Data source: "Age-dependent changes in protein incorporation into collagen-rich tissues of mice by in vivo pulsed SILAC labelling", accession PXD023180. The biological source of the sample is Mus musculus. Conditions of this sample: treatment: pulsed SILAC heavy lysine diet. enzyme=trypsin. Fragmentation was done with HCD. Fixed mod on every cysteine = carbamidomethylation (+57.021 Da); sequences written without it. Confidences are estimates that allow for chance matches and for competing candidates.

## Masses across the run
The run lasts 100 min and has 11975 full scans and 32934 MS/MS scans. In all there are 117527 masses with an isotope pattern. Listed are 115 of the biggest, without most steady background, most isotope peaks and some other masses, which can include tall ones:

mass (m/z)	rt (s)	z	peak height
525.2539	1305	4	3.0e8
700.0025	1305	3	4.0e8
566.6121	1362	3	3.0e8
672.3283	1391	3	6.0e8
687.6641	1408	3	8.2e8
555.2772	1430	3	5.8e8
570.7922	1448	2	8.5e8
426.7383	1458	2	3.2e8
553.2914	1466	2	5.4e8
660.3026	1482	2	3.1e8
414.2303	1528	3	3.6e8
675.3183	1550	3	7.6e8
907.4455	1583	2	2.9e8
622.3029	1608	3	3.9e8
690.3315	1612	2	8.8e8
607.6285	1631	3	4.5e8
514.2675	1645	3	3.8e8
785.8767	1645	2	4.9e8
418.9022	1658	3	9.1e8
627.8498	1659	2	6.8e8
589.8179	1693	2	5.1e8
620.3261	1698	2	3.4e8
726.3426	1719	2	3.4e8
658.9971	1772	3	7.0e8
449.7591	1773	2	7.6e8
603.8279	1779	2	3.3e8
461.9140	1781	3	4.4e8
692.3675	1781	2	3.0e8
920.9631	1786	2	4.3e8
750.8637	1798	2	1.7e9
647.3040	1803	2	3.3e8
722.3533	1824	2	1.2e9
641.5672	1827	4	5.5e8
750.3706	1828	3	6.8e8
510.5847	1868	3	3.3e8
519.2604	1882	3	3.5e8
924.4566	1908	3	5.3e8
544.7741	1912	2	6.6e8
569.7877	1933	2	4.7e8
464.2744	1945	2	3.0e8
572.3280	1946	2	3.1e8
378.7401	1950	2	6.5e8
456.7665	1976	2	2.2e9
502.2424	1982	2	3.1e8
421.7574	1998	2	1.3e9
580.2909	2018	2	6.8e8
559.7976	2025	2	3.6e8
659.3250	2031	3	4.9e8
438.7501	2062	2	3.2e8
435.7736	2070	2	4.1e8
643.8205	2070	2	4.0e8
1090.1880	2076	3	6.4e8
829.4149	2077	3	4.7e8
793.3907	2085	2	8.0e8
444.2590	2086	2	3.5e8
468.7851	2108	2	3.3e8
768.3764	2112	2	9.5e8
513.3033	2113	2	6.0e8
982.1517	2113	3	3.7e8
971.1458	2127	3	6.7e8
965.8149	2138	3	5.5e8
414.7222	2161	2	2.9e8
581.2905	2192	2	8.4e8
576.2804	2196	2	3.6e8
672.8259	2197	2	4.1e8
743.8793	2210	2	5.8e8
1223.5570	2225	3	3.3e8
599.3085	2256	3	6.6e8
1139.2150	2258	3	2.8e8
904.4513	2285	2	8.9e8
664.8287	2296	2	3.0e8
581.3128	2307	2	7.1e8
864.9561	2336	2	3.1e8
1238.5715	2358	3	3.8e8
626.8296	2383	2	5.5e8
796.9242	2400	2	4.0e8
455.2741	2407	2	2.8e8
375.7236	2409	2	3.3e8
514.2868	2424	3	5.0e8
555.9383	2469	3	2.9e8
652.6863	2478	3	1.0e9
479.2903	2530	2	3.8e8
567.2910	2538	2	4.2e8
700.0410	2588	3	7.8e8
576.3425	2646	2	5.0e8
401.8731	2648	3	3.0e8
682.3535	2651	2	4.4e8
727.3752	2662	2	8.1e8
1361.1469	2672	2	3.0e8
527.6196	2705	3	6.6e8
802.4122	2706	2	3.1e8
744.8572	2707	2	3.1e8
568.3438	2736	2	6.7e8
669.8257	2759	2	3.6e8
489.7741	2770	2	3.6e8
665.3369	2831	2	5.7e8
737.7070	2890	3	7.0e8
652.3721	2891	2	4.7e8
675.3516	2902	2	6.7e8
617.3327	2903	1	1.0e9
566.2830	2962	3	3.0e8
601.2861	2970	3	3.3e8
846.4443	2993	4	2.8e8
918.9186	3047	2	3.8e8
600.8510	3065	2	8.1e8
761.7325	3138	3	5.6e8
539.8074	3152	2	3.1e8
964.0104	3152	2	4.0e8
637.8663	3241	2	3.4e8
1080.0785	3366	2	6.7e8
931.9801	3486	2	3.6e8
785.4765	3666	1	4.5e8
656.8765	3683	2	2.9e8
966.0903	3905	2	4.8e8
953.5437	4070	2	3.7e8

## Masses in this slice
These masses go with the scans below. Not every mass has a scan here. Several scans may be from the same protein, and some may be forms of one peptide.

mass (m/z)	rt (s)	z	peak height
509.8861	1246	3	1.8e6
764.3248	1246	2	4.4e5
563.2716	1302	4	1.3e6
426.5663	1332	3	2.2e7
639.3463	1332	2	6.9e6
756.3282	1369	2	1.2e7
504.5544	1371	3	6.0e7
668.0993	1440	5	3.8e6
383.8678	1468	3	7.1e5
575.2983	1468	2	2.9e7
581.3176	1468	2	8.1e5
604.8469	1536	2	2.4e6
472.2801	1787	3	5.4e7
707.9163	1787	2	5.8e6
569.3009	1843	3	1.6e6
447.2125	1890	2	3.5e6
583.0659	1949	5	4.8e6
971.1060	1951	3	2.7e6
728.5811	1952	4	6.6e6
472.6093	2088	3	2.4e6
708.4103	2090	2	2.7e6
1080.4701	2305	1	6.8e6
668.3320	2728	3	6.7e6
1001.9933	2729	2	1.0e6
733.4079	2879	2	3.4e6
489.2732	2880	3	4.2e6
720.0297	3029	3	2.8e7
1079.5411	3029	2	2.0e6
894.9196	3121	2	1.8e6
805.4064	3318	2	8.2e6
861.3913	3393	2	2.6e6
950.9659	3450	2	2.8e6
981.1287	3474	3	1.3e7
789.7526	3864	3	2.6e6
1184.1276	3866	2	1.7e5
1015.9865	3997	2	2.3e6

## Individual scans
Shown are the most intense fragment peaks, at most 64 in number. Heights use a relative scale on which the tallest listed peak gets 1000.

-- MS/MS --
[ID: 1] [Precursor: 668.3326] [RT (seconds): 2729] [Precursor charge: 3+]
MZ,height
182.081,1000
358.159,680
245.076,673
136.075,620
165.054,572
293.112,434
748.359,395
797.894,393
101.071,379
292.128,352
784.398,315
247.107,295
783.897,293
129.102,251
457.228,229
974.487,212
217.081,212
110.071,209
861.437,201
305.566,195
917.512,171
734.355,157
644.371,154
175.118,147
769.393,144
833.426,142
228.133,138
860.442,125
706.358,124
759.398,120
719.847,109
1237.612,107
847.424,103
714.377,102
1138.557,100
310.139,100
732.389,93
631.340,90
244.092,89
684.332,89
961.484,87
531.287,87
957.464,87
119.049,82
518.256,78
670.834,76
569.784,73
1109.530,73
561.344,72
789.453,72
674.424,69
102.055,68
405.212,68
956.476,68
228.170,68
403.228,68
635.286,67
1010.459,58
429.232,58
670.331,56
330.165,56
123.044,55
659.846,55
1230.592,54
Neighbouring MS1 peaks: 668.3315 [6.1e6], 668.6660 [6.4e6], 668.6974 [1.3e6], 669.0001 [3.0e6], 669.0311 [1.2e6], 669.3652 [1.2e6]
Matches: {"DELVKFEPGQSHAGVVQY": "99%"}
Annotation:
182.081	y1
310.139	y2
245.076	b2
358.159	b3
457.228	b4
732.389	b6
861.437	b7
1230.592	b11
684.332	b12++
719.847	b13++
748.359	b14++
797.894	b15++
847.424	b16++
292.128	y2-H2O
293.112	y2-NH3
714.377	b6-H2O
217.081	a2
330.165	a3
429.232	a4
228.133	internal VQ
228.170	internal VK
405.212	internal KFE
101.071	Imm-Q
102.055	Imm-E
110.071	Imm-H
136.075	Imm-Y

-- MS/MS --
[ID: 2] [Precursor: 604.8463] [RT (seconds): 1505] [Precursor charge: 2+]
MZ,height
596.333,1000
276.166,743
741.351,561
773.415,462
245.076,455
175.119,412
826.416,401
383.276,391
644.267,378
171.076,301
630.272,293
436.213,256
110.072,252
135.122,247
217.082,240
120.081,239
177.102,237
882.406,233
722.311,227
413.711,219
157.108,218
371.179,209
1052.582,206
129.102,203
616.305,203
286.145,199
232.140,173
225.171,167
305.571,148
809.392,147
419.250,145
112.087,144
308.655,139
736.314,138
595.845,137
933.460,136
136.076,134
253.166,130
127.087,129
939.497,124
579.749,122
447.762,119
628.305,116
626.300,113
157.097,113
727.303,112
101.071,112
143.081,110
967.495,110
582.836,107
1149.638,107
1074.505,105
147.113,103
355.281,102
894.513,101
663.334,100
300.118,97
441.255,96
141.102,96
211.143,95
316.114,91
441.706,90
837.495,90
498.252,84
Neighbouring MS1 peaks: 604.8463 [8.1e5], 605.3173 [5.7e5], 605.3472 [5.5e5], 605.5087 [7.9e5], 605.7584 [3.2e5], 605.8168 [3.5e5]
Matches: {"RLLPPTQNNR": "75%"}
Annotation:
175.119	y1
826.416	y7
413.711	y7++
939.497	y8
1052.582	y9
383.276	b3
157.108	y1-H2O
809.392	y7-NH3
253.166	b2-NH3
355.281	a3
595.845	parent-H2O++
596.333	parent-NH3++
101.071	Imm-Q
112.087	Imm-R-NH3

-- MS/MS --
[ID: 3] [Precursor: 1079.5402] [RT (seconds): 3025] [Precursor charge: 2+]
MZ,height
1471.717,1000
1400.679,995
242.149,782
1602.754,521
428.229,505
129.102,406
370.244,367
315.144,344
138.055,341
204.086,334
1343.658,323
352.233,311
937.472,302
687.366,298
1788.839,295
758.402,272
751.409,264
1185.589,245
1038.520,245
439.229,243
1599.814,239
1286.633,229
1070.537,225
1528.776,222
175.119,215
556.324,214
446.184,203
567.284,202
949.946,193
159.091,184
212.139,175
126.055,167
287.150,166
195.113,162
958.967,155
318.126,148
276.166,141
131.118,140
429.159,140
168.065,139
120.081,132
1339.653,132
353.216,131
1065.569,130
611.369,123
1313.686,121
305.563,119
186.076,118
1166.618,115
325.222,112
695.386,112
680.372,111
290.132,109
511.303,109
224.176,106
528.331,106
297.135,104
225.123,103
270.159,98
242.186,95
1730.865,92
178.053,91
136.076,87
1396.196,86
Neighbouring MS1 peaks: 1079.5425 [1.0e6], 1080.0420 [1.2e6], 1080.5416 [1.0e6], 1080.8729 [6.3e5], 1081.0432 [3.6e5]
Matches: {"KLQWMAGGTFTGEALQYTR": "99%"}
Annotation:
175.119	y1
276.166	y2
439.229	y3
567.284	y4
680.372	y5
751.409	y6
937.472	y8
1038.520	y9
1185.589	y10
1286.633	y11
1343.658	y12
1400.679	y13
1471.717	y14
1602.754	y15
1788.839	y16
242.186	b2
370.244	b3
556.324	b4
687.366	b5
758.402	b6
949.946	y17-H2O++
224.176	b2-H2O
352.233	b3-H2O
353.216	b3-NH3
528.331	a4
1070.537	parent-H2O++
242.149	internal LQ
287.150	internal QW-CO
290.132	internal WM-CO
315.144	internal QW
318.126	internal WM
428.229	internal LQW
446.184	internal QWM
120.081	Imm-F
136.076	Imm-Y
159.091	Imm-W

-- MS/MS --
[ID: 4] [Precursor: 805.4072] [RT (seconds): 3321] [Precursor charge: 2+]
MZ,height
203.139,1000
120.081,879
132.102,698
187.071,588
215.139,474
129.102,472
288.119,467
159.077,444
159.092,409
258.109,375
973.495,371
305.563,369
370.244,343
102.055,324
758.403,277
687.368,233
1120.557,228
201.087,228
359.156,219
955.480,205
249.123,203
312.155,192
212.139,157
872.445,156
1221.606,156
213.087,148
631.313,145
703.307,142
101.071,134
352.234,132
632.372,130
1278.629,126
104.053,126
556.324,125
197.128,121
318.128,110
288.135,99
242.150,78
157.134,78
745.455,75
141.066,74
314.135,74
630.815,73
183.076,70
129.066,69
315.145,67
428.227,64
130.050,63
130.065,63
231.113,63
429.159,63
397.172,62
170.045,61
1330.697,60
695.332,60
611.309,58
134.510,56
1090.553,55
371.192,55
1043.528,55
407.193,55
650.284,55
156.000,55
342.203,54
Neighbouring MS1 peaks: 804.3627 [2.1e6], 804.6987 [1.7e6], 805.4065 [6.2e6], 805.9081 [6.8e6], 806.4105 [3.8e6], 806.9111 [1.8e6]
Relative to scan 3, this peptide measures about 548.27 Da lighter. Recurring here: that scan's b3, b4, b5 and b6. Moved by the same mass: that scan's y5 to 132.102 (y1 here), y6 to 203.139 (y2 here).
Matches: {"KLQWMAGGTFTGEAL": "99%"}
Annotation:
132.102	y1
203.139	y2
370.244	b3
556.324	b4
687.368	b5
758.403	b6
872.445	b8
973.495	b9
1120.557	b10
1221.606	b11
611.309	b11++
1278.629	b12
371.192	y4-H2O
352.234	b3-H2O
955.480	b9-H2O
630.815	b12-H2O++
631.313	b12-NH3++
695.332	b13-H2O++
129.066	internal AG
141.066	internal GT-H2O
159.077	internal GT
183.076	internal EA-H2O
187.071	internal GE
201.087	internal EA
231.113	internal TF-H2O
242.150	internal LQ
249.123	internal TF
258.109	internal GEA
288.119	internal TGE
315.145	internal QW
318.128	internal WM
359.156	internal TGEA
407.193	internal GTFT
428.227	internal LQW
101.071	Imm-Q
102.055	Imm-E
104.053	Imm-M
120.081	Imm-F
159.092	Imm-W

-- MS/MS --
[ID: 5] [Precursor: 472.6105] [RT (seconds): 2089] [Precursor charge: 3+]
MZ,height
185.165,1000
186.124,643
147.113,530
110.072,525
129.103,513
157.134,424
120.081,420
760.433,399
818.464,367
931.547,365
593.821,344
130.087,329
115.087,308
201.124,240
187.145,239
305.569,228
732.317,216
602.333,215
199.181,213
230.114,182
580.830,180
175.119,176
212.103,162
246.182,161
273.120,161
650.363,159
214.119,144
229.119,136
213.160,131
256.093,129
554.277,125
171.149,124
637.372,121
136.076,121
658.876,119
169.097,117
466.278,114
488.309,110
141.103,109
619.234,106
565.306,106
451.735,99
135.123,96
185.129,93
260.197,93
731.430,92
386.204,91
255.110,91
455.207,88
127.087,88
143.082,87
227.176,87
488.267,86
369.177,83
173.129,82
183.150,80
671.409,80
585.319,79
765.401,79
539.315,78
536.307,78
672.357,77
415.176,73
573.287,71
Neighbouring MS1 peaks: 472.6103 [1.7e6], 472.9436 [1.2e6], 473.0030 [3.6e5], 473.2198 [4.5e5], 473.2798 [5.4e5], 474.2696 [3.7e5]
Matches: {"VIDR[Deamidated]LSKDELVK": "90%"}
Annotation:
147.113	y1
246.182	y2
488.309	y4
731.430	y6
818.464	y7
931.547	y8
466.278	y8++
602.333	y10++
658.876	y11++
213.160	b2
129.103	y1-H2O
130.087	y1-NH3
585.319	y5-H2O
536.307	y9-NH3++
593.821	y10-NH3++
650.363	y11-NH3++
185.165	a2
386.204	internal IDR[Deamidated]

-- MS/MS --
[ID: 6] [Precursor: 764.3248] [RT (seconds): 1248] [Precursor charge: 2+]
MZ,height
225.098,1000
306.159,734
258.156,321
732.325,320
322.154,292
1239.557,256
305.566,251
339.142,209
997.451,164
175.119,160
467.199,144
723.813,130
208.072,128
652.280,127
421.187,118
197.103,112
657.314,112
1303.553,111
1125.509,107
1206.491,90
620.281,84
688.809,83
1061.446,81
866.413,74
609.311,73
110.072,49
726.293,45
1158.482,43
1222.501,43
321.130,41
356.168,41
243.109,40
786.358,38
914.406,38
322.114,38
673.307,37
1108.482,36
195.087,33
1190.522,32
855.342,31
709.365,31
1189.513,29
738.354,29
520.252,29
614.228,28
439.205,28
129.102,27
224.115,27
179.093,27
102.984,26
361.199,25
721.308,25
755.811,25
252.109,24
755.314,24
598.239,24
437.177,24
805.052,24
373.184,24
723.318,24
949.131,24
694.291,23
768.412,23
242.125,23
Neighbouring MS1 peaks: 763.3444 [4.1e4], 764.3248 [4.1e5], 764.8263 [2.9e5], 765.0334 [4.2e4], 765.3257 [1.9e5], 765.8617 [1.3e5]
Matches: {"SHNQM[Oxidation]QEHVDMR": "98%"}
Annotation:
175.119	y1
306.159	y2
421.187	y3
520.252	y4
657.314	y5
786.358	y6
1061.446	y8
1189.513	y9
1303.553	y10
652.280	y10++
225.098	b2
339.142	b3
467.199	b4
1222.501	b10
997.451	y8-CH4SO
1125.509	y9-CH4SO
1239.557	y10-CH4SO
620.281	y10-CH4SO++
321.130	b3-H2O
322.114	b3-NH3
197.103	a2
439.205	a4
732.325	parent-CH4SO++
755.314	parent-H2O++
755.811	parent-NH3++
224.115	internal HN-CO
243.109	internal NQ
252.109	internal HN
110.072	Imm-H
1190.522	y9 13C

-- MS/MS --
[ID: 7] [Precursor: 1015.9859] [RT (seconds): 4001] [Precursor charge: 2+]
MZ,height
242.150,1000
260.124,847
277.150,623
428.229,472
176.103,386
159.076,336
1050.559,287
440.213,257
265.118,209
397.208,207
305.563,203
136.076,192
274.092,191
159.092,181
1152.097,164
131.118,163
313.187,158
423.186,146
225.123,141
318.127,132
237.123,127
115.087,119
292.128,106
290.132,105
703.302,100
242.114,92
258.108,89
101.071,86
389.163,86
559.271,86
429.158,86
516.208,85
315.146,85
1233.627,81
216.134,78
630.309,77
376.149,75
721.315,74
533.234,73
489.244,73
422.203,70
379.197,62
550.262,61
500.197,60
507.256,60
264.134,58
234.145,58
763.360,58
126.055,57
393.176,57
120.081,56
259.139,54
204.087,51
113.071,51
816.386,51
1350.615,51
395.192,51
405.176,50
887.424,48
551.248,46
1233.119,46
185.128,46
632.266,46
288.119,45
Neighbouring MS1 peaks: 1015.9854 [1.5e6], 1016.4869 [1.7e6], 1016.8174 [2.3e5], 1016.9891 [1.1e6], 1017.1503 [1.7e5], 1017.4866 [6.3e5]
Matches: {"LQWMAGGTFTGEALQYTR[Deamidated]": "40%"}
Annotation:
176.103	y1
277.150	y2
440.213	y3
242.150	b2
428.229	b3
559.271	b4
630.309	b5
1350.615	b13
159.076	y1-NH3
259.139	y2-H2O
260.124	y2-NH3
422.203	y3-H2O
423.186	y3-NH3
550.262	y4-H2O
551.248	y4-NH3
225.123	b2-NH3
185.128	internal AL
237.123	internal YT-CO
258.108	internal GEA
264.134	internal QY-CO
265.118	internal YT
288.119	internal TGE
290.132	internal WM-CO
292.128	internal QY
313.187	internal ALQ
315.146	internal QW
318.127	internal WM
389.163	internal WMA
393.176	internal QYT
101.071	Imm-Q
120.081	Imm-F
136.076	Imm-Y
159.092	Imm-W

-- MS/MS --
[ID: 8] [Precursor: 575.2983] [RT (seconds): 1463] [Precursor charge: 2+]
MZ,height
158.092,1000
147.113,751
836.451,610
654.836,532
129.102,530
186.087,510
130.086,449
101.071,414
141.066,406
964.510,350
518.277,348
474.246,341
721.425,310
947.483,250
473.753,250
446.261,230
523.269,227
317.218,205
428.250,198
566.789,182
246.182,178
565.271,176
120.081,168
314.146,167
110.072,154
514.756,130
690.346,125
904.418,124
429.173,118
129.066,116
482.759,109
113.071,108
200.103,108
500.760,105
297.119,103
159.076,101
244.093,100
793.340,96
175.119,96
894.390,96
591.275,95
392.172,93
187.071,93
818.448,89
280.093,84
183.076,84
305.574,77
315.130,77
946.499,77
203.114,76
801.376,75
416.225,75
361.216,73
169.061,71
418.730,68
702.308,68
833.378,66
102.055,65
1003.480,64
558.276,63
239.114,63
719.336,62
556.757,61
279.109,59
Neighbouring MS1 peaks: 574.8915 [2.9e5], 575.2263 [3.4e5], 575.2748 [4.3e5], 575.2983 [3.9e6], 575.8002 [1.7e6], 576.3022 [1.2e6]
Matches: {"NAQDFKEAVK": "99%"}
Annotation:
147.113	y1
246.182	y2
317.218	y3
446.261	y4
721.425	y6
361.216	y6++
836.451	y7
418.730	y7++
964.510	y8
482.759	y8++
518.277	y9++
186.087	b2
314.146	b3
429.173	b4
833.378	b7
904.418	b8
1003.480	b9
129.102	y1-H2O
130.086	y1-NH3
428.250	y4-H2O
818.448	y7-H2O
946.499	y8-H2O
947.483	y8-NH3
473.753	y8-H2O++
474.246	y8-NH3++
169.061	b2-NH3
297.119	b3-NH3
158.092	a2
566.789	parent-NH3++
200.103	internal AQ
244.093	internal QD
315.130	internal AQD
101.071	Imm-Q
102.055	Imm-E
120.081	Imm-F

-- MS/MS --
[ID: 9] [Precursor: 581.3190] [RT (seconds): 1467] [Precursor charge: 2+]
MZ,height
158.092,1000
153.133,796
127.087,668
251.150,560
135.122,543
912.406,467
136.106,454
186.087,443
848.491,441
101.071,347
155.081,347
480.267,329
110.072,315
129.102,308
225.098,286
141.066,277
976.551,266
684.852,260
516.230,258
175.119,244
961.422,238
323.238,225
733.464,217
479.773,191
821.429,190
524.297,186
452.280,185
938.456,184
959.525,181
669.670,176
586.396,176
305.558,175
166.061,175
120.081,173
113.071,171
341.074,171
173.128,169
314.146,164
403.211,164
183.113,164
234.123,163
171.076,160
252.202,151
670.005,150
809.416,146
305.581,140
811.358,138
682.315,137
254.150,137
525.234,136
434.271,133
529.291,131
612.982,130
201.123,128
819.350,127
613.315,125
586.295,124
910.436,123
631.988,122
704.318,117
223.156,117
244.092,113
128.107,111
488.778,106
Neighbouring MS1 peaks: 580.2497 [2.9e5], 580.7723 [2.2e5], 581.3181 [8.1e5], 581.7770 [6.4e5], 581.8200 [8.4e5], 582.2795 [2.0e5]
Relative to scan 8, the neutral mass is about 12.04 Da heavier. The peaks in common include that scan's b2 and b3. Moved by the same mass, divided by the ion's charge: scan 8's y6 to 733.464, y7 to 848.491, y8 to 976.551, y8++ to 488.778, y9++ to 524.297.
Matches: {"NAQDFK[Label:13C(6)]EAVK[Label:13C(6)]": "99%"}
Annotation:
153.133	y1
252.202	y2
323.238	y3
452.280	y4
586.396	y5
733.464	y6
848.491	y7
976.551	y8
488.778	y8++
524.297	y9++
186.087	b2
314.146	b3
910.436	b8
135.122	y1-H2O
136.106	y1-NH3
434.271	y4-H2O
959.525	y8-NH3
479.773	y8-H2O++
480.267	y8-NH3++
158.092	a2
101.071	Imm-Q
120.081	Imm-F

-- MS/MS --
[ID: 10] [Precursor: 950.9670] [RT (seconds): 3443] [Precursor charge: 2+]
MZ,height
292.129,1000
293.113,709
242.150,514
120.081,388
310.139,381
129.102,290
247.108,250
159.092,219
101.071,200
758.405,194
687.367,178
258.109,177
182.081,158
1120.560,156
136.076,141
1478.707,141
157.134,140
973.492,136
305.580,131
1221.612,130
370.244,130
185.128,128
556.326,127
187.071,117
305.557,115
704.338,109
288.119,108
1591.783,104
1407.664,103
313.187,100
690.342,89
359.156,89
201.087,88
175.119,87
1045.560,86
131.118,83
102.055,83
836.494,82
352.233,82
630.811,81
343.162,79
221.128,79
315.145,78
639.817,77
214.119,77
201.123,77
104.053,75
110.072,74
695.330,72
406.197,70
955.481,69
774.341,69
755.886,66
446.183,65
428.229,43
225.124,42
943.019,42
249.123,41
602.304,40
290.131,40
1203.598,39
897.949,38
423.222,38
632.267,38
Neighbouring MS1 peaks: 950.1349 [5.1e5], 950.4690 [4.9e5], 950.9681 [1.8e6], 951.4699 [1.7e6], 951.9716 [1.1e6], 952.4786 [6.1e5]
Relative to scan 3, this peptide measures about 257.15 Da lighter. Recurring here: that scan's b3, b4, b5 and b6. Shifted by that mass: that scan's y3 to 182.081 (y1 here), y4 to 310.139 (y2 here), y5 to 423.222 (y3 here).
Matches: {"KLQWMAGGTFTGEALQY": "99%"}
Annotation:
182.081	y1
310.139	y2
423.222	y3
370.244	b3
556.326	b4
687.367	b5
758.405	b6
973.492	b9
1120.560	b10
1221.612	b11
639.817	b12++
1407.664	b13
704.338	b13++
1478.707	b14
1591.783	b15
292.129	y2-H2O
293.113	y2-NH3
406.197	y3-NH3
352.233	b3-H2O
955.481	b9-H2O
1203.598	b11-H2O
602.304	b11-H2O++
630.811	b12-H2O++
695.330	b13-H2O++
157.134	internal AL-CO
185.128	internal AL
187.071	internal GE
201.087	internal EA
221.128	internal TF-CO
242.150	internal LQ
249.123	internal TF
258.109	internal GEA
288.119	internal TGE
313.187	internal ALQ
315.145	internal QW
359.156	internal TGEA
428.229	internal LQW
446.183	internal QWM
101.071	Imm-Q
102.055	Imm-E
104.053	Imm-M
120.081	Imm-F
136.076	Imm-Y
159.092	Imm-W

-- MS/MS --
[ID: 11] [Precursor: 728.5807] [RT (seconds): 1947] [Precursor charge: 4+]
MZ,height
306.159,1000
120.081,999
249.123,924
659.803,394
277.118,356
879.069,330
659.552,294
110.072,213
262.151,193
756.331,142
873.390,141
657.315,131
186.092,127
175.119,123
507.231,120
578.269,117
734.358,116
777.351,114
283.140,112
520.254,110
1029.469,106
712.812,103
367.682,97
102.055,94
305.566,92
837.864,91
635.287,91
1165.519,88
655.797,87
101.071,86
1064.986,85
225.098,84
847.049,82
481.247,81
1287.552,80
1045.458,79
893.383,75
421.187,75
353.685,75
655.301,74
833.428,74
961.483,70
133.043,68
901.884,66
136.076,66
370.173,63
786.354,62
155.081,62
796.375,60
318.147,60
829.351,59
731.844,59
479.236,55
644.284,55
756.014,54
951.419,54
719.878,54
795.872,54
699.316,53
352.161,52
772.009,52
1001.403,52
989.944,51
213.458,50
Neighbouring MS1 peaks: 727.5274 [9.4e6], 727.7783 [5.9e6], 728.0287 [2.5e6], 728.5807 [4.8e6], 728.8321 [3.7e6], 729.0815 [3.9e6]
Against scan 6, this peptide measures about 1383.66 Da heavier. Recurring here: that scan's y1, y2, y3, y4, y5 and y6.
Matches: {"FEPGQSHAGVVQYSHNQMQEHVDMR": "99%"}
Annotation:
175.119	y1
306.159	y2
421.187	y3
520.254	y4
657.315	y5
786.354	y6
1045.458	y8
1287.552	y10
644.284	y10++
712.812	y11++
756.331	y12++
837.864	y13++
901.884	y14++
951.419	y15++
1029.469	y17++
1064.986	y18++
756.014	y19+++
635.287	y22++++
879.069	y23+++
659.552	y23++++
277.118	b2
829.351	y13-NH3++
893.383	b9-H2O
249.123	a2
155.081	internal PG
225.098	internal SH
283.140	internal PGQ
352.161	internal HVD
370.173	internal PGQS
507.231	internal PGQSH
578.269	internal PGQSHA
101.071	Imm-Q
102.055	Imm-E
110.072	Imm-H
120.081	Imm-F
136.076	Imm-Y
659.803	y23++++ 13C

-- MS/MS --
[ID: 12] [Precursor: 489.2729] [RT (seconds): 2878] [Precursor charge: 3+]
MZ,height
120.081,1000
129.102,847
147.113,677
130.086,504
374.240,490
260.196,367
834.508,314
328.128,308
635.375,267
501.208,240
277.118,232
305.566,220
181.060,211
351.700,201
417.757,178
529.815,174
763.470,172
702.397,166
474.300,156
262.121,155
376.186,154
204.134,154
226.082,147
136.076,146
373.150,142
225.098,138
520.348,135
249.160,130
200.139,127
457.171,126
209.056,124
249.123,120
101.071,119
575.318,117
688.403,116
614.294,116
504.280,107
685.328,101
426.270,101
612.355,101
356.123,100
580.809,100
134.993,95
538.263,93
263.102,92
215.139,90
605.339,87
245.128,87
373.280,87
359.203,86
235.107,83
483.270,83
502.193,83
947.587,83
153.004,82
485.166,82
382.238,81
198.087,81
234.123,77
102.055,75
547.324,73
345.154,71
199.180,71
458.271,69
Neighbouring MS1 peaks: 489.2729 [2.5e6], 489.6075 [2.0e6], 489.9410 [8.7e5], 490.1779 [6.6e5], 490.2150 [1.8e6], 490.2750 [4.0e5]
Matches: {"QNFEIAKDFIIK": "99%"}
Annotation:
147.113	y1
260.196	y2
373.280	y3
520.348	y4
635.375	y5
763.470	y6
382.238	y6++
834.508	y7
417.757	y7++
947.587	y8
474.300	y8++
612.355	y10++
129.102	y1-H2O
130.086	y1-NH3
529.815	y9-H2O++
225.098	b2-H2O
226.082	b2-NH3
373.150	b3-NH3
501.208	b4-H2O
502.193	b4-NH3
614.294	b5-H2O
685.328	b6-H2O
538.263	b9-H2O++
101.071	a1
483.270	parent-H2O+++
200.139	internal AK
234.123	internal NF-CO
235.107	internal DF-CO
249.123	internal FE-CO
262.121	internal NF
263.102	internal DF
277.118	internal FE
376.186	internal DFI
504.280	internal KDFI
102.055	Imm-E
120.081	Imm-F

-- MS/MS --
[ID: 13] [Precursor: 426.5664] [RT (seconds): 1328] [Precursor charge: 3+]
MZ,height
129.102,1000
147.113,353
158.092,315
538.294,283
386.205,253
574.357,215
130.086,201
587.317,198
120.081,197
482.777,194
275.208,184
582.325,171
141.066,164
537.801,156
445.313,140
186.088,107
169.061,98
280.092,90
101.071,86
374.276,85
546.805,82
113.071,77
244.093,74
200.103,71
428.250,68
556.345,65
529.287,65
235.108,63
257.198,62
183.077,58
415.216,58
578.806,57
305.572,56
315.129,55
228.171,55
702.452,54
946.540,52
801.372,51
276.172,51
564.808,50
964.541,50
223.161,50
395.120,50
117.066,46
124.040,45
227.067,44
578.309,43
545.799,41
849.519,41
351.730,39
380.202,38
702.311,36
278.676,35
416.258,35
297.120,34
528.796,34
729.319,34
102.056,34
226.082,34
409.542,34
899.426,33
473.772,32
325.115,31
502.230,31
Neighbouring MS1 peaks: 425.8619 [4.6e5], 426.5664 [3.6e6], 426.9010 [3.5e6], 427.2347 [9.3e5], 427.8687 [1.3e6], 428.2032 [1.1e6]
Relative to scan 8, this peptide measures about 128.10 Da heavier. The peaks in common include scan 8's b2 and y1. Moved by the same mass: that scan's y2 to 374.276 (y3 here), y3 to 445.313 (y4 here), y4 to 574.357 (y5 here), y6 to 849.519 (y7 here), y7 to 964.541 (y8 here).
Matches: {"NAQDFKEAVKK": "99%"}
Annotation:
147.113	y1
275.208	y2
374.276	y3
445.313	y4
223.161	y4++
574.357	y5
702.452	y6
351.730	y6++
849.519	y7
964.541	y8
482.777	y8++
546.805	y9++
582.325	y10++
186.088	b2
129.102	y1-H2O
130.086	y1-NH3
257.198	y2-H2O
556.345	y5-H2O
278.676	y5-H2O++
416.258	y7-H2O++
946.540	y8-H2O
473.772	y8-H2O++
537.801	y9-H2O++
538.294	y9-NH3++
169.061	b2-NH3
297.120	b3-NH3
158.092	a2
200.103	internal AQ
228.171	internal VK
244.093	internal QD
276.172	internal FK
315.129	internal AQD
428.250	internal KEAV
101.071	Imm-Q
102.056	Imm-E
120.081	Imm-F

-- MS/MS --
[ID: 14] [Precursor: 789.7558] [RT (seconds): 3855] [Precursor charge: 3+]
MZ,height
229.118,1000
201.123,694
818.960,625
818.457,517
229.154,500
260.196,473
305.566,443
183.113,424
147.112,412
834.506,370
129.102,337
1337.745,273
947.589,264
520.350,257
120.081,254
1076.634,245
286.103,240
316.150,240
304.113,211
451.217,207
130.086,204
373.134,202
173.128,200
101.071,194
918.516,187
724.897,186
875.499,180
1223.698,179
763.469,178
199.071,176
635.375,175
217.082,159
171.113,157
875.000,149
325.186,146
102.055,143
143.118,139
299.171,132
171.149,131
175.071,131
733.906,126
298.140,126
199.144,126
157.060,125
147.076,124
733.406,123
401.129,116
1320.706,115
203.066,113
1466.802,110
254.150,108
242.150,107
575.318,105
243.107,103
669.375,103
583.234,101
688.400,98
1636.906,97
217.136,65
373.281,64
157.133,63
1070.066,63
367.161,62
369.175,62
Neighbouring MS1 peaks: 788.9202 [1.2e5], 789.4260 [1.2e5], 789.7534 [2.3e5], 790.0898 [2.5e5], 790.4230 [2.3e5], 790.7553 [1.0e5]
Relative to scan 12, this peptide measures about 901.45 Da heavier. Shared peaks include that scan's y1, y2, y3, y4, y5, y6, y7 and y8.
Matches: {"LDSSESIGLQNFEIAKDFIIK": "99%"}
Annotation:
147.112	y1
260.196	y2
373.281	y3
520.350	y4
635.375	y5
763.469	y6
834.506	y7
947.589	y8
1076.634	y9
1223.698	y10
1337.745	y11
669.375	y11++
733.406	y12++
818.457	y14++
875.000	y15++
918.516	y16++
1070.066	y19++
229.118	b2
316.150	b3
129.102	y1-H2O
130.086	y1-NH3
1320.706	y11-NH3
724.897	y12-NH3++
298.140	b3-H2O
201.123	a2
143.118	internal IG-CO
147.076	internal SS-CO
157.060	internal SS-H2O
171.113	internal IG
175.071	internal SS
199.071	internal SE-H2O
203.066	internal DS
217.082	internal SE
242.150	internal LQ
243.107	internal QN
286.103	internal SSE-H2O
299.171	internal GLQ
304.113	internal SSE
101.071	Imm-Q
102.055	Imm-E
120.081	Imm-F
733.906	y12++ 13C
818.960	y14++ 13C
875.499	y15++ 13C

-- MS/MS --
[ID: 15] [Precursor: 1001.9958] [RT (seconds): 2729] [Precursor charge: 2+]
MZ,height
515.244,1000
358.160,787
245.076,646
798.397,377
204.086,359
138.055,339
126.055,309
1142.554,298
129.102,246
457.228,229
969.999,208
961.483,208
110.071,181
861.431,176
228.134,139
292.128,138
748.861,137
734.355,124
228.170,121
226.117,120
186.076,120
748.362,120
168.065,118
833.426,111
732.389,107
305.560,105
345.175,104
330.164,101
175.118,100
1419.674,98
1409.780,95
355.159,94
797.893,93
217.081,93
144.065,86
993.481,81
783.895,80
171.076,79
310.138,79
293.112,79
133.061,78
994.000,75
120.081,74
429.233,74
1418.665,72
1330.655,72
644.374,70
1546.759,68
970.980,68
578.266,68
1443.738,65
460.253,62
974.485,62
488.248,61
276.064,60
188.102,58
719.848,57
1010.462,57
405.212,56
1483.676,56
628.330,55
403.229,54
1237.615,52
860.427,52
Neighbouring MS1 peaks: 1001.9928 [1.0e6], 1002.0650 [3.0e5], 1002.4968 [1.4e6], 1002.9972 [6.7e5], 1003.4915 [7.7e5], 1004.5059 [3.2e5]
Same neutral mass as scan 1, in a different charge state and at about the same time. Recurring here: scan 1's b3, b4, b6, b7, b13++, b14++, b15++ and y2.
Matches: {"DELVKFEPGQSHAGVVQY": "99%"}
Annotation:
310.138	y2
860.427	y8
1142.554	y11
1418.665	y13
1546.759	y14
245.076	b2
358.160	b3
457.228	b4
732.389	b6
861.431	b7
719.848	b13++
748.362	b14++
797.893	b15++
292.128	y2-H2O
293.112	y2-NH3
217.081	a2
330.164	a3
429.233	a4
993.481	parent-NH3++
228.134	internal AGV
405.212	internal KFE
578.266	internal PGQSHA
110.071	Imm-H
120.081	Imm-F
748.861	b14++ 13C
1419.674	y13 13C

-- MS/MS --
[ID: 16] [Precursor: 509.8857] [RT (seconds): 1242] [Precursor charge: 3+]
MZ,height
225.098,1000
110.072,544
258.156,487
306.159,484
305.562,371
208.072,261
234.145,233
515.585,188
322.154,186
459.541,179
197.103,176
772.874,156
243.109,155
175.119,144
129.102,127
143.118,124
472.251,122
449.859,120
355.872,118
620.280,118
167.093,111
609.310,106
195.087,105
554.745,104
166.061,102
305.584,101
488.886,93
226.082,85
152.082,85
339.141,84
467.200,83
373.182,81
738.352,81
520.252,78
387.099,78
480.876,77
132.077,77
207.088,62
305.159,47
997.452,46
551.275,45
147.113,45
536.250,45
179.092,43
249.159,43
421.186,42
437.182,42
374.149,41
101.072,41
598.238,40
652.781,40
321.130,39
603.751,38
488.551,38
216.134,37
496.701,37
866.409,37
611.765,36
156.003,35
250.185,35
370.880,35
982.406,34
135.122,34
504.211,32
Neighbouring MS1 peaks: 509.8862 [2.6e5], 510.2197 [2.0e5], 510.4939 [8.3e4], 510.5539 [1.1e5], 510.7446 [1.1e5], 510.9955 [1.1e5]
The same neutral mass as scan 6, in a different charge state and at about the same time. A modification may sit on another residue here, which would move the fragments between the two sites. The peaks in common include scan 6's b2, b3, b4 and y1.
Matches: {"SHNQMQEHVDM[Oxidation]R": "98%"}
Annotation:
175.119	y1
322.154	y2
437.182	y3
536.250	y4
480.876	y11+++
225.098	b2
339.141	b3
467.200	b4
598.238	b5
496.701	b8++
603.751	b10++
258.156	y2-CH4SO
373.182	y3-CH4SO
472.251	y4-CH4SO
609.310	y5-CH4SO
738.352	y6-CH4SO
866.409	y7-CH4SO
997.452	y8-CH4SO
207.088	b2-H2O
321.130	b3-H2O
197.103	a2
488.551	parent-CH4SO+++
504.211	parent-NH3+++
374.149	internal NQM
101.072	Imm-Q
110.072	Imm-H

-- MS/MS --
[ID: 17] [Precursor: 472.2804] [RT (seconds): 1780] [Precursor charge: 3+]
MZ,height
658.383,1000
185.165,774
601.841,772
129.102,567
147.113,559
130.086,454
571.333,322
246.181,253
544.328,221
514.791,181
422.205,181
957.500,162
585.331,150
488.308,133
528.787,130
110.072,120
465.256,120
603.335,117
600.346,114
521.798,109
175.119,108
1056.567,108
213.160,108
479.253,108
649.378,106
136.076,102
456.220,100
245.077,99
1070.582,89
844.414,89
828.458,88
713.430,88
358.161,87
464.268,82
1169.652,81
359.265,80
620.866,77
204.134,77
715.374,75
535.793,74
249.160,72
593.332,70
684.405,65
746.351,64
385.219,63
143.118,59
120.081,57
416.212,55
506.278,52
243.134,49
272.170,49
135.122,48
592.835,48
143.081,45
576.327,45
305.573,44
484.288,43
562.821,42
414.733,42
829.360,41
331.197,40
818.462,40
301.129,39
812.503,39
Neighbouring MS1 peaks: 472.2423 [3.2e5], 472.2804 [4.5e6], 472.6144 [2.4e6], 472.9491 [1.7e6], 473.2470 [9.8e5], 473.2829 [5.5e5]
Against scan 5, the neutral mass is about 0.99 Da lighter. Recurring here: scan 5's b2, y1, y2, y4 and y7. Moved by the same mass, divided by the ion's charge: that scan's y10++ to 601.841, y11++ to 658.383.
Matches: {"VIDRLSKDELVK": "99%"}
Annotation:
147.113	y1
246.181	y2
359.265	y3
488.308	y4
603.335	y5
818.462	y7
544.328	y9++
601.841	y10++
658.383	y11++
213.160	b2
484.288	b4
684.405	b6
812.503	b7
464.268	b8++
1056.567	b9
528.787	b9++
1169.652	b10
585.331	b10++
129.102	y1-H2O
130.086	y1-NH3
592.835	y10-H2O++
593.332	y10-NH3++
649.378	y11-H2O++
576.327	b10-H2O++
185.165	a2
243.134	internal EL
245.077	internal DE
358.161	internal DEL
385.219	internal IDR

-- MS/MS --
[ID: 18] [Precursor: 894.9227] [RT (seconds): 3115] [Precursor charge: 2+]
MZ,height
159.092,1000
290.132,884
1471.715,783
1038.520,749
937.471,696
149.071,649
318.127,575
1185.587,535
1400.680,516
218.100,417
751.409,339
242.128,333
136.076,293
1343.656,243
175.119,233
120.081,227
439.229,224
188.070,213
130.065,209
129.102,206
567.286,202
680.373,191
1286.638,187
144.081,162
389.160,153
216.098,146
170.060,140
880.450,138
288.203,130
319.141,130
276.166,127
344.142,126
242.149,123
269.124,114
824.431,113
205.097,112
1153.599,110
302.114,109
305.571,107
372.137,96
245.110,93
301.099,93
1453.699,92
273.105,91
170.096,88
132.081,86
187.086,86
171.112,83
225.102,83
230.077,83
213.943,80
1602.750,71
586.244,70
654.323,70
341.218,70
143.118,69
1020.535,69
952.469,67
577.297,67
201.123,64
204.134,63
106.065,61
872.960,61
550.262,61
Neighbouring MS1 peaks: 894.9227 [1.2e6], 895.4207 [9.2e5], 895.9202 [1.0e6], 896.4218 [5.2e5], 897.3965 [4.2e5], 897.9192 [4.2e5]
Compared with scan 3, this peptide measures about 369.23 Da lighter. The peaks in common include that scan's y8, y9, y10, y11, y12, y13, y14 and y15. Shifted by that mass: that scan's b5 to 318.127 (b2 here), b6 to 389.160 (b3 here).
Matches: {"WMAGGTFTGEALQYTR": "99%"}
Annotation:
175.119	y1
276.166	y2
439.229	y3
567.286	y4
680.373	y5
751.409	y6
880.450	y7
937.471	y8
1038.520	y9
1185.587	y10
1286.638	y11
1343.656	y12
1400.680	y13
1471.715	y14
1602.750	y15
318.127	b2
389.160	b3
550.262	y4-NH3
1453.699	y14-H2O
586.244	b6-H2O
290.132	a2
216.098	internal GGT
242.149	internal LQ
120.081	Imm-F
136.076	Imm-Y
159.092	Imm-W

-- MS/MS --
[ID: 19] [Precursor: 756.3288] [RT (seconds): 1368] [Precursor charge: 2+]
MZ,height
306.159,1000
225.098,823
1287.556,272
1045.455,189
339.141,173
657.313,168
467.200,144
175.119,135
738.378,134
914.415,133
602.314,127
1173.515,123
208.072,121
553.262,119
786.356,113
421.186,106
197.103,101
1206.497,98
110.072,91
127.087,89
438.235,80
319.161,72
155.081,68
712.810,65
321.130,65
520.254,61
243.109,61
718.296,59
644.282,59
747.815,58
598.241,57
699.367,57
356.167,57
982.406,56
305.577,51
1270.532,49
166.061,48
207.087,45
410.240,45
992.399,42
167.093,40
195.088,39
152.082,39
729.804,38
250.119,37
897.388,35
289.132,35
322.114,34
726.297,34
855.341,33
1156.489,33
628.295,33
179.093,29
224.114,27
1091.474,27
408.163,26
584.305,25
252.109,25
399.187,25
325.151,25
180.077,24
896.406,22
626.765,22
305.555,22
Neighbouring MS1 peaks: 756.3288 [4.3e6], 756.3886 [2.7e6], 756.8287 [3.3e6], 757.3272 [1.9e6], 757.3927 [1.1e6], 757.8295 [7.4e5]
Relative to scan 6, this peptide measures about 15.99 Da lighter. Shared peaks include that scan's b3, b4, y1, y2, y3, y4, y5 and y6. Moved by the same mass, divided by the ion's charge: that scan's b10 to 1206.497, y8 to 1045.455, y9 to 1173.515, y10 to 1287.556, y10++ to 644.282.
Matches: {"SHNQMQEHVDMR": "99%"}
Annotation:
175.119	y1
306.159	y2
421.186	y3
520.254	y4
657.313	y5
786.356	y6
914.415	y7
1045.455	y8
1173.515	y9
1287.556	y10
644.282	y10++
712.810	y11++
225.098	b2
339.141	b3
467.200	b4
598.241	b5
726.297	b6
855.341	b7
992.399	b8
1091.474	b9
1206.497	b10
289.132	y2-NH3
896.406	y7-H2O
897.388	y7-NH3
1156.489	y9-NH3
1270.532	y10-NH3
207.087	b2-H2O
321.130	b3-H2O
322.114	b3-NH3
197.103	a2
747.815	parent-NH3++
224.114	internal HN-CO
243.109	internal NQ
252.109	internal HN
110.072	Imm-H

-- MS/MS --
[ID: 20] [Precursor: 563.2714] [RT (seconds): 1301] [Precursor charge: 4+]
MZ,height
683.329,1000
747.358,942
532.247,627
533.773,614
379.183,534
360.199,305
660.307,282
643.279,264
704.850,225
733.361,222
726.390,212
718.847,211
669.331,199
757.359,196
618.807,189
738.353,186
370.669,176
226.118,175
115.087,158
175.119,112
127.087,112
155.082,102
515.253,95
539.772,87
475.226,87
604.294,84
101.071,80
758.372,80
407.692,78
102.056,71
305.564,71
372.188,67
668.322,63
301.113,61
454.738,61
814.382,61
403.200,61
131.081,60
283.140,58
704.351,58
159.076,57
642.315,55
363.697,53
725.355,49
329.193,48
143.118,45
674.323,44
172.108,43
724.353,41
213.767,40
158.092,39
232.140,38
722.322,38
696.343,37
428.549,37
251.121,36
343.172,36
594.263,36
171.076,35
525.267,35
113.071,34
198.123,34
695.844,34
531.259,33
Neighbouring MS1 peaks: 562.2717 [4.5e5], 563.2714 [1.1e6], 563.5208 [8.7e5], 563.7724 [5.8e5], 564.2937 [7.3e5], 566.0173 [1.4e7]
Matches: {"GTP[Oxidation]GVRGPRGDP[Oxidation]GEAGPQGDQGR": "60%"}
Annotation:
175.119	y1
232.140	y2
360.199	y3
475.226	y4
532.247	y5
660.307	y6
757.359	y7
379.183	y7++
814.382	y8
407.692	y8++
159.076	b2
533.773	b11++
618.807	b13++
683.329	b14++
718.847	b15++
747.358	b16++
158.092	y1-NH3
343.172	y3-NH3
643.279	y6-NH3
370.669	y7-NH3++
674.323	b14-H2O++
738.353	b16-H2O++
131.081	a2
127.087	internal GP-CO
155.082	internal GP
171.076	internal P[Oxidation]G
198.123	internal PQ-CO
226.118	internal PQ
283.140	internal GPQ
301.113	internal QGD
101.071	Imm-Q
102.056	Imm-E

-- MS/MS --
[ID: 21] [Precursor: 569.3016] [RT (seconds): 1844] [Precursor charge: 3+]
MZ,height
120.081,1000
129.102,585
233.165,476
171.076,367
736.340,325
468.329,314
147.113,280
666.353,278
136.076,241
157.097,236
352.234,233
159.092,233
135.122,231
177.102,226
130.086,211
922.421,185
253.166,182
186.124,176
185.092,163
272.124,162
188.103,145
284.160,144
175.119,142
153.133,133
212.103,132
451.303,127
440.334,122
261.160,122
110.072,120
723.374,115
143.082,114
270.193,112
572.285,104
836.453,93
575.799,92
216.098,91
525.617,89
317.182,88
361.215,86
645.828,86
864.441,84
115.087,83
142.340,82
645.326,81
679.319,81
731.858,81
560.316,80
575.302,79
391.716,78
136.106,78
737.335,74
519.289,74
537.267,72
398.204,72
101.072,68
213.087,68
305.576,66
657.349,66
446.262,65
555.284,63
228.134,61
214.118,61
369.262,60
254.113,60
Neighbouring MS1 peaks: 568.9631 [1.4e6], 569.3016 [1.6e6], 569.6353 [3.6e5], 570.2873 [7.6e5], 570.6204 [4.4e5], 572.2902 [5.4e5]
Matches: {"SPNVRNAQDFKEAVK picked at isotope +3": "80%", "SPNVRN[Deamidated]AQDFKEAVK picked at isotope +2": "5%"}
Annotation, taking the likeliest candidate:
147.113	y1
446.262	y4
361.215	y6++
836.453	y7
575.302	y10++
185.092	b2
398.204	b4
129.102	y1-H2O
130.086	y1-NH3
157.097	a2
101.072	Imm-Q
120.081	Imm-F
575.799	y10++ 13C

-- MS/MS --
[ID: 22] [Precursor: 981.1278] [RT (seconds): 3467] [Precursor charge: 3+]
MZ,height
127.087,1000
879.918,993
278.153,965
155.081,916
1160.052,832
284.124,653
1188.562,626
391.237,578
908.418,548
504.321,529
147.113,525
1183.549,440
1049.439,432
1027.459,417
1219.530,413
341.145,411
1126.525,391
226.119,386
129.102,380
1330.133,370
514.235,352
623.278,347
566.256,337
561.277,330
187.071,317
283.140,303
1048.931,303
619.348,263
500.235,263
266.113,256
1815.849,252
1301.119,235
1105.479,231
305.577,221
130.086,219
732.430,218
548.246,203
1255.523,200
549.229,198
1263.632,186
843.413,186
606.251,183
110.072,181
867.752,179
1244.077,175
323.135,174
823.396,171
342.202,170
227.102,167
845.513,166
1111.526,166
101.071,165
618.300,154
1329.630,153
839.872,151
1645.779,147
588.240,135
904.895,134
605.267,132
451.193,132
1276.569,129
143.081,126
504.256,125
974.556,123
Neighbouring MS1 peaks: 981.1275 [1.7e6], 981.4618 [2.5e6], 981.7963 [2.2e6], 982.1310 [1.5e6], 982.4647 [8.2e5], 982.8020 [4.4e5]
Matches: {"GPEGPQGPP[Oxidation]GHVGP[Oxidation]P[Oxidation]GPDECEILDIIMK": "65%"}
Annotation:
147.113	y1
278.153	y2
391.237	y3
504.321	y4
619.348	y5
732.430	y6
845.513	y7
974.556	y8
1263.632	y10
1645.779	y14
823.396	y14++
879.918	y15++
1815.849	y16
1111.526	y20++
1160.052	y21++
1188.562	y22++
1301.119	y24++
1329.630	y25++
155.081	b2
284.124	b3
341.145	b4
566.256	b6
623.278	b7
1027.459	b11
514.235	b11++
1126.525	b12
1183.549	b13
839.872	b18++
1048.931	b21++
1105.479	b22++
1219.530	b24++
129.102	y1-H2O
130.086	y1-NH3
1244.077	y23-NH3++
266.113	b3-H2O
323.135	b4-H2O
548.246	b6-H2O
549.229	b6-NH3
605.267	b7-H2O
606.251	b7-NH3
127.087	a2
187.071	internal EG
226.119	internal PQ
227.102	internal PE
283.140	internal GPQ
342.202	internal ILD
504.256	internal PP[Oxidation]GHV
561.277	internal PP[Oxidation]GHVG
101.071	Imm-Q
110.072	Imm-H
1049.439	b21++ 13C
1330.133	y25++ 13C

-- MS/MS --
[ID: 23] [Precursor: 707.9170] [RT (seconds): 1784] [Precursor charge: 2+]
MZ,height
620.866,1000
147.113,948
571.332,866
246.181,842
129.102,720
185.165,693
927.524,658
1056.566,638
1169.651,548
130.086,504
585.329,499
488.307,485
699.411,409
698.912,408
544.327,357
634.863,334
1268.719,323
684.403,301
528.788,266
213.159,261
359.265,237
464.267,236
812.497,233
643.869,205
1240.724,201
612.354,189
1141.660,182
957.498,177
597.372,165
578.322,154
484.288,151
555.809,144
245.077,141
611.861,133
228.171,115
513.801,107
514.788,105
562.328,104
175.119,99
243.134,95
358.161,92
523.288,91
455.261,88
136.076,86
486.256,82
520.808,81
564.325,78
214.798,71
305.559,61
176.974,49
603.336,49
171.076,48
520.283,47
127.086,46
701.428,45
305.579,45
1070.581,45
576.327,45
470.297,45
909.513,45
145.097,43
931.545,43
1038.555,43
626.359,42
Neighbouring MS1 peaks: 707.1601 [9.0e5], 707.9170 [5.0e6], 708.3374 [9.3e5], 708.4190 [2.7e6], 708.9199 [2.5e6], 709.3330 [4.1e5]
The same neutral mass as scan 17, in a different charge state and at about the same time. Recurring here: scan 17's b10, b10++, y1, y2, y3, y4, y5 and y9++.
Matches: {"VIDRLSKDELVK": "99%"}
Annotation:
147.113	y1
246.181	y2
359.265	y3
488.307	y4
603.336	y5
931.545	y8
544.327	y9++
213.159	b2
484.288	b4
597.372	b5
684.403	b6
812.497	b7
927.524	b8
464.267	b8++
1056.566	b9
528.788	b9++
1169.651	b10
585.329	b10++
1268.719	b11
634.863	b11++
129.102	y1-H2O
130.086	y1-NH3
228.171	y2-H2O
470.297	y4-H2O
909.513	b8-H2O
455.261	b8-H2O++
1038.555	b9-H2O
576.327	b10-H2O++
185.165	a2
1141.660	a10
1240.724	a11
698.912	parent-H2O++
243.134	internal EL
245.077	internal DE
358.161	internal DEL
486.256	internal KDEL
699.411	parent-H2O++ 13C

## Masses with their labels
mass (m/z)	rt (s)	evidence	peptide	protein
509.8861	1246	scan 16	SHNQMQEHVDM[Oxidation]R	Col6a1
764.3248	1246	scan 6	SHNQM[Oxidation]QEHVDMR	Col6a1
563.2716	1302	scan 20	GTP[Oxidation]GVRGPRGDP[Oxidation]GEAGPQGDQGR (uncertain)	Col6a1, if the peptide is right
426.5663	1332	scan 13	NAQDFKEAVKK	Col6a1
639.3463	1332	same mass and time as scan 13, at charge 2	NAQDFKEAVKK	Col6a1
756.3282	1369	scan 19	SHNQMQEHVDMR	Col6a1
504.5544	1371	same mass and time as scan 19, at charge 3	SHNQMQEHVDMR	Col6a1
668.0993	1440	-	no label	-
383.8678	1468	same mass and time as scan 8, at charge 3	NAQDFKEAVK	Col6a1
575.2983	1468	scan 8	NAQDFKEAVK	Col6a1
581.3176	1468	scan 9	NAQDFK[Label:13C(6)]EAVK[Label:13C(6)]	Col6a1
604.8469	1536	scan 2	RLLPPTQNNR (uncertain)	Col6a1, if the peptide is right
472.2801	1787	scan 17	VIDRLSKDELVK	Col6a1
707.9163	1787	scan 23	VIDRLSKDELVK	Col6a1
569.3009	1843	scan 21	SPNVRNAQDFKEAVK picked at isotope +3 (uncertain)	Col6a1
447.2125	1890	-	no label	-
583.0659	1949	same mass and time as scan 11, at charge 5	FEPGQSHAGVVQYSHNQMQEHVDMR	Col6a1
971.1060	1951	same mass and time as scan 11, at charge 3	FEPGQSHAGVVQYSHNQMQEHVDMR	Col6a1
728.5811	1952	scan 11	FEPGQSHAGVVQYSHNQMQEHVDMR	Col6a1
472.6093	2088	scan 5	VIDR[Deamidated]LSKDELVK	Col6a1
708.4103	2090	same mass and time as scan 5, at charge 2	VIDR[Deamidated]LSKDELVK	Col6a1
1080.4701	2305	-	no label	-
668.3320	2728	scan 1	DELVKFEPGQSHAGVVQY	Col6a1
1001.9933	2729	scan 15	DELVKFEPGQSHAGVVQY	Col6a1
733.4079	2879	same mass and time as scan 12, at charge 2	QNFEIAKDFIIK	Col6a1
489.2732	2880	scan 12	QNFEIAKDFIIK	Col6a1
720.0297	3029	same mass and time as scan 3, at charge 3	KLQWMAGGTFTGEALQYTR	Col6a1
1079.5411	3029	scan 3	KLQWMAGGTFTGEALQYTR	Col6a1
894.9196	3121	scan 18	WMAGGTFTGEALQYTR	Col6a1
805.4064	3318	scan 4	KLQWMAGGTFTGEAL	Col6a1
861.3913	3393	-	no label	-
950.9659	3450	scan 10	KLQWMAGGTFTGEALQY	Col6a1
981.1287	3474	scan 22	GPEGPQGPP[Oxidation]GHVGP[Oxidation]P[Oxidation]GPDECEILDIIMK (uncertain)	Col6a1, if the peptide is right
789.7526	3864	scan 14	LDSSESIGLQNFEIAKDFIIK	Col6a1
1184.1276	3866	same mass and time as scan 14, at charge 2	LDSSESIGLQNFEIAKDFIIK	Col6a1
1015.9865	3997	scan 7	LQWMAGGTFTGEALQYTR[Deamidated] (only a guess)	Col6a1, if the peptide is right

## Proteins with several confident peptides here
- Scans 1, 3, 4, 5, 6, 8, 9, 10, 11, 12, 13, 14, 15, 16, 17, 18, 19, 21 and 23: 13 peptides of Collagen alpha-1(VI) chain (Col6a1, Q04857). These scans cover residues 619-710 of its 1025 residues. Scans 2, 7, 20 and 22 may belong here too.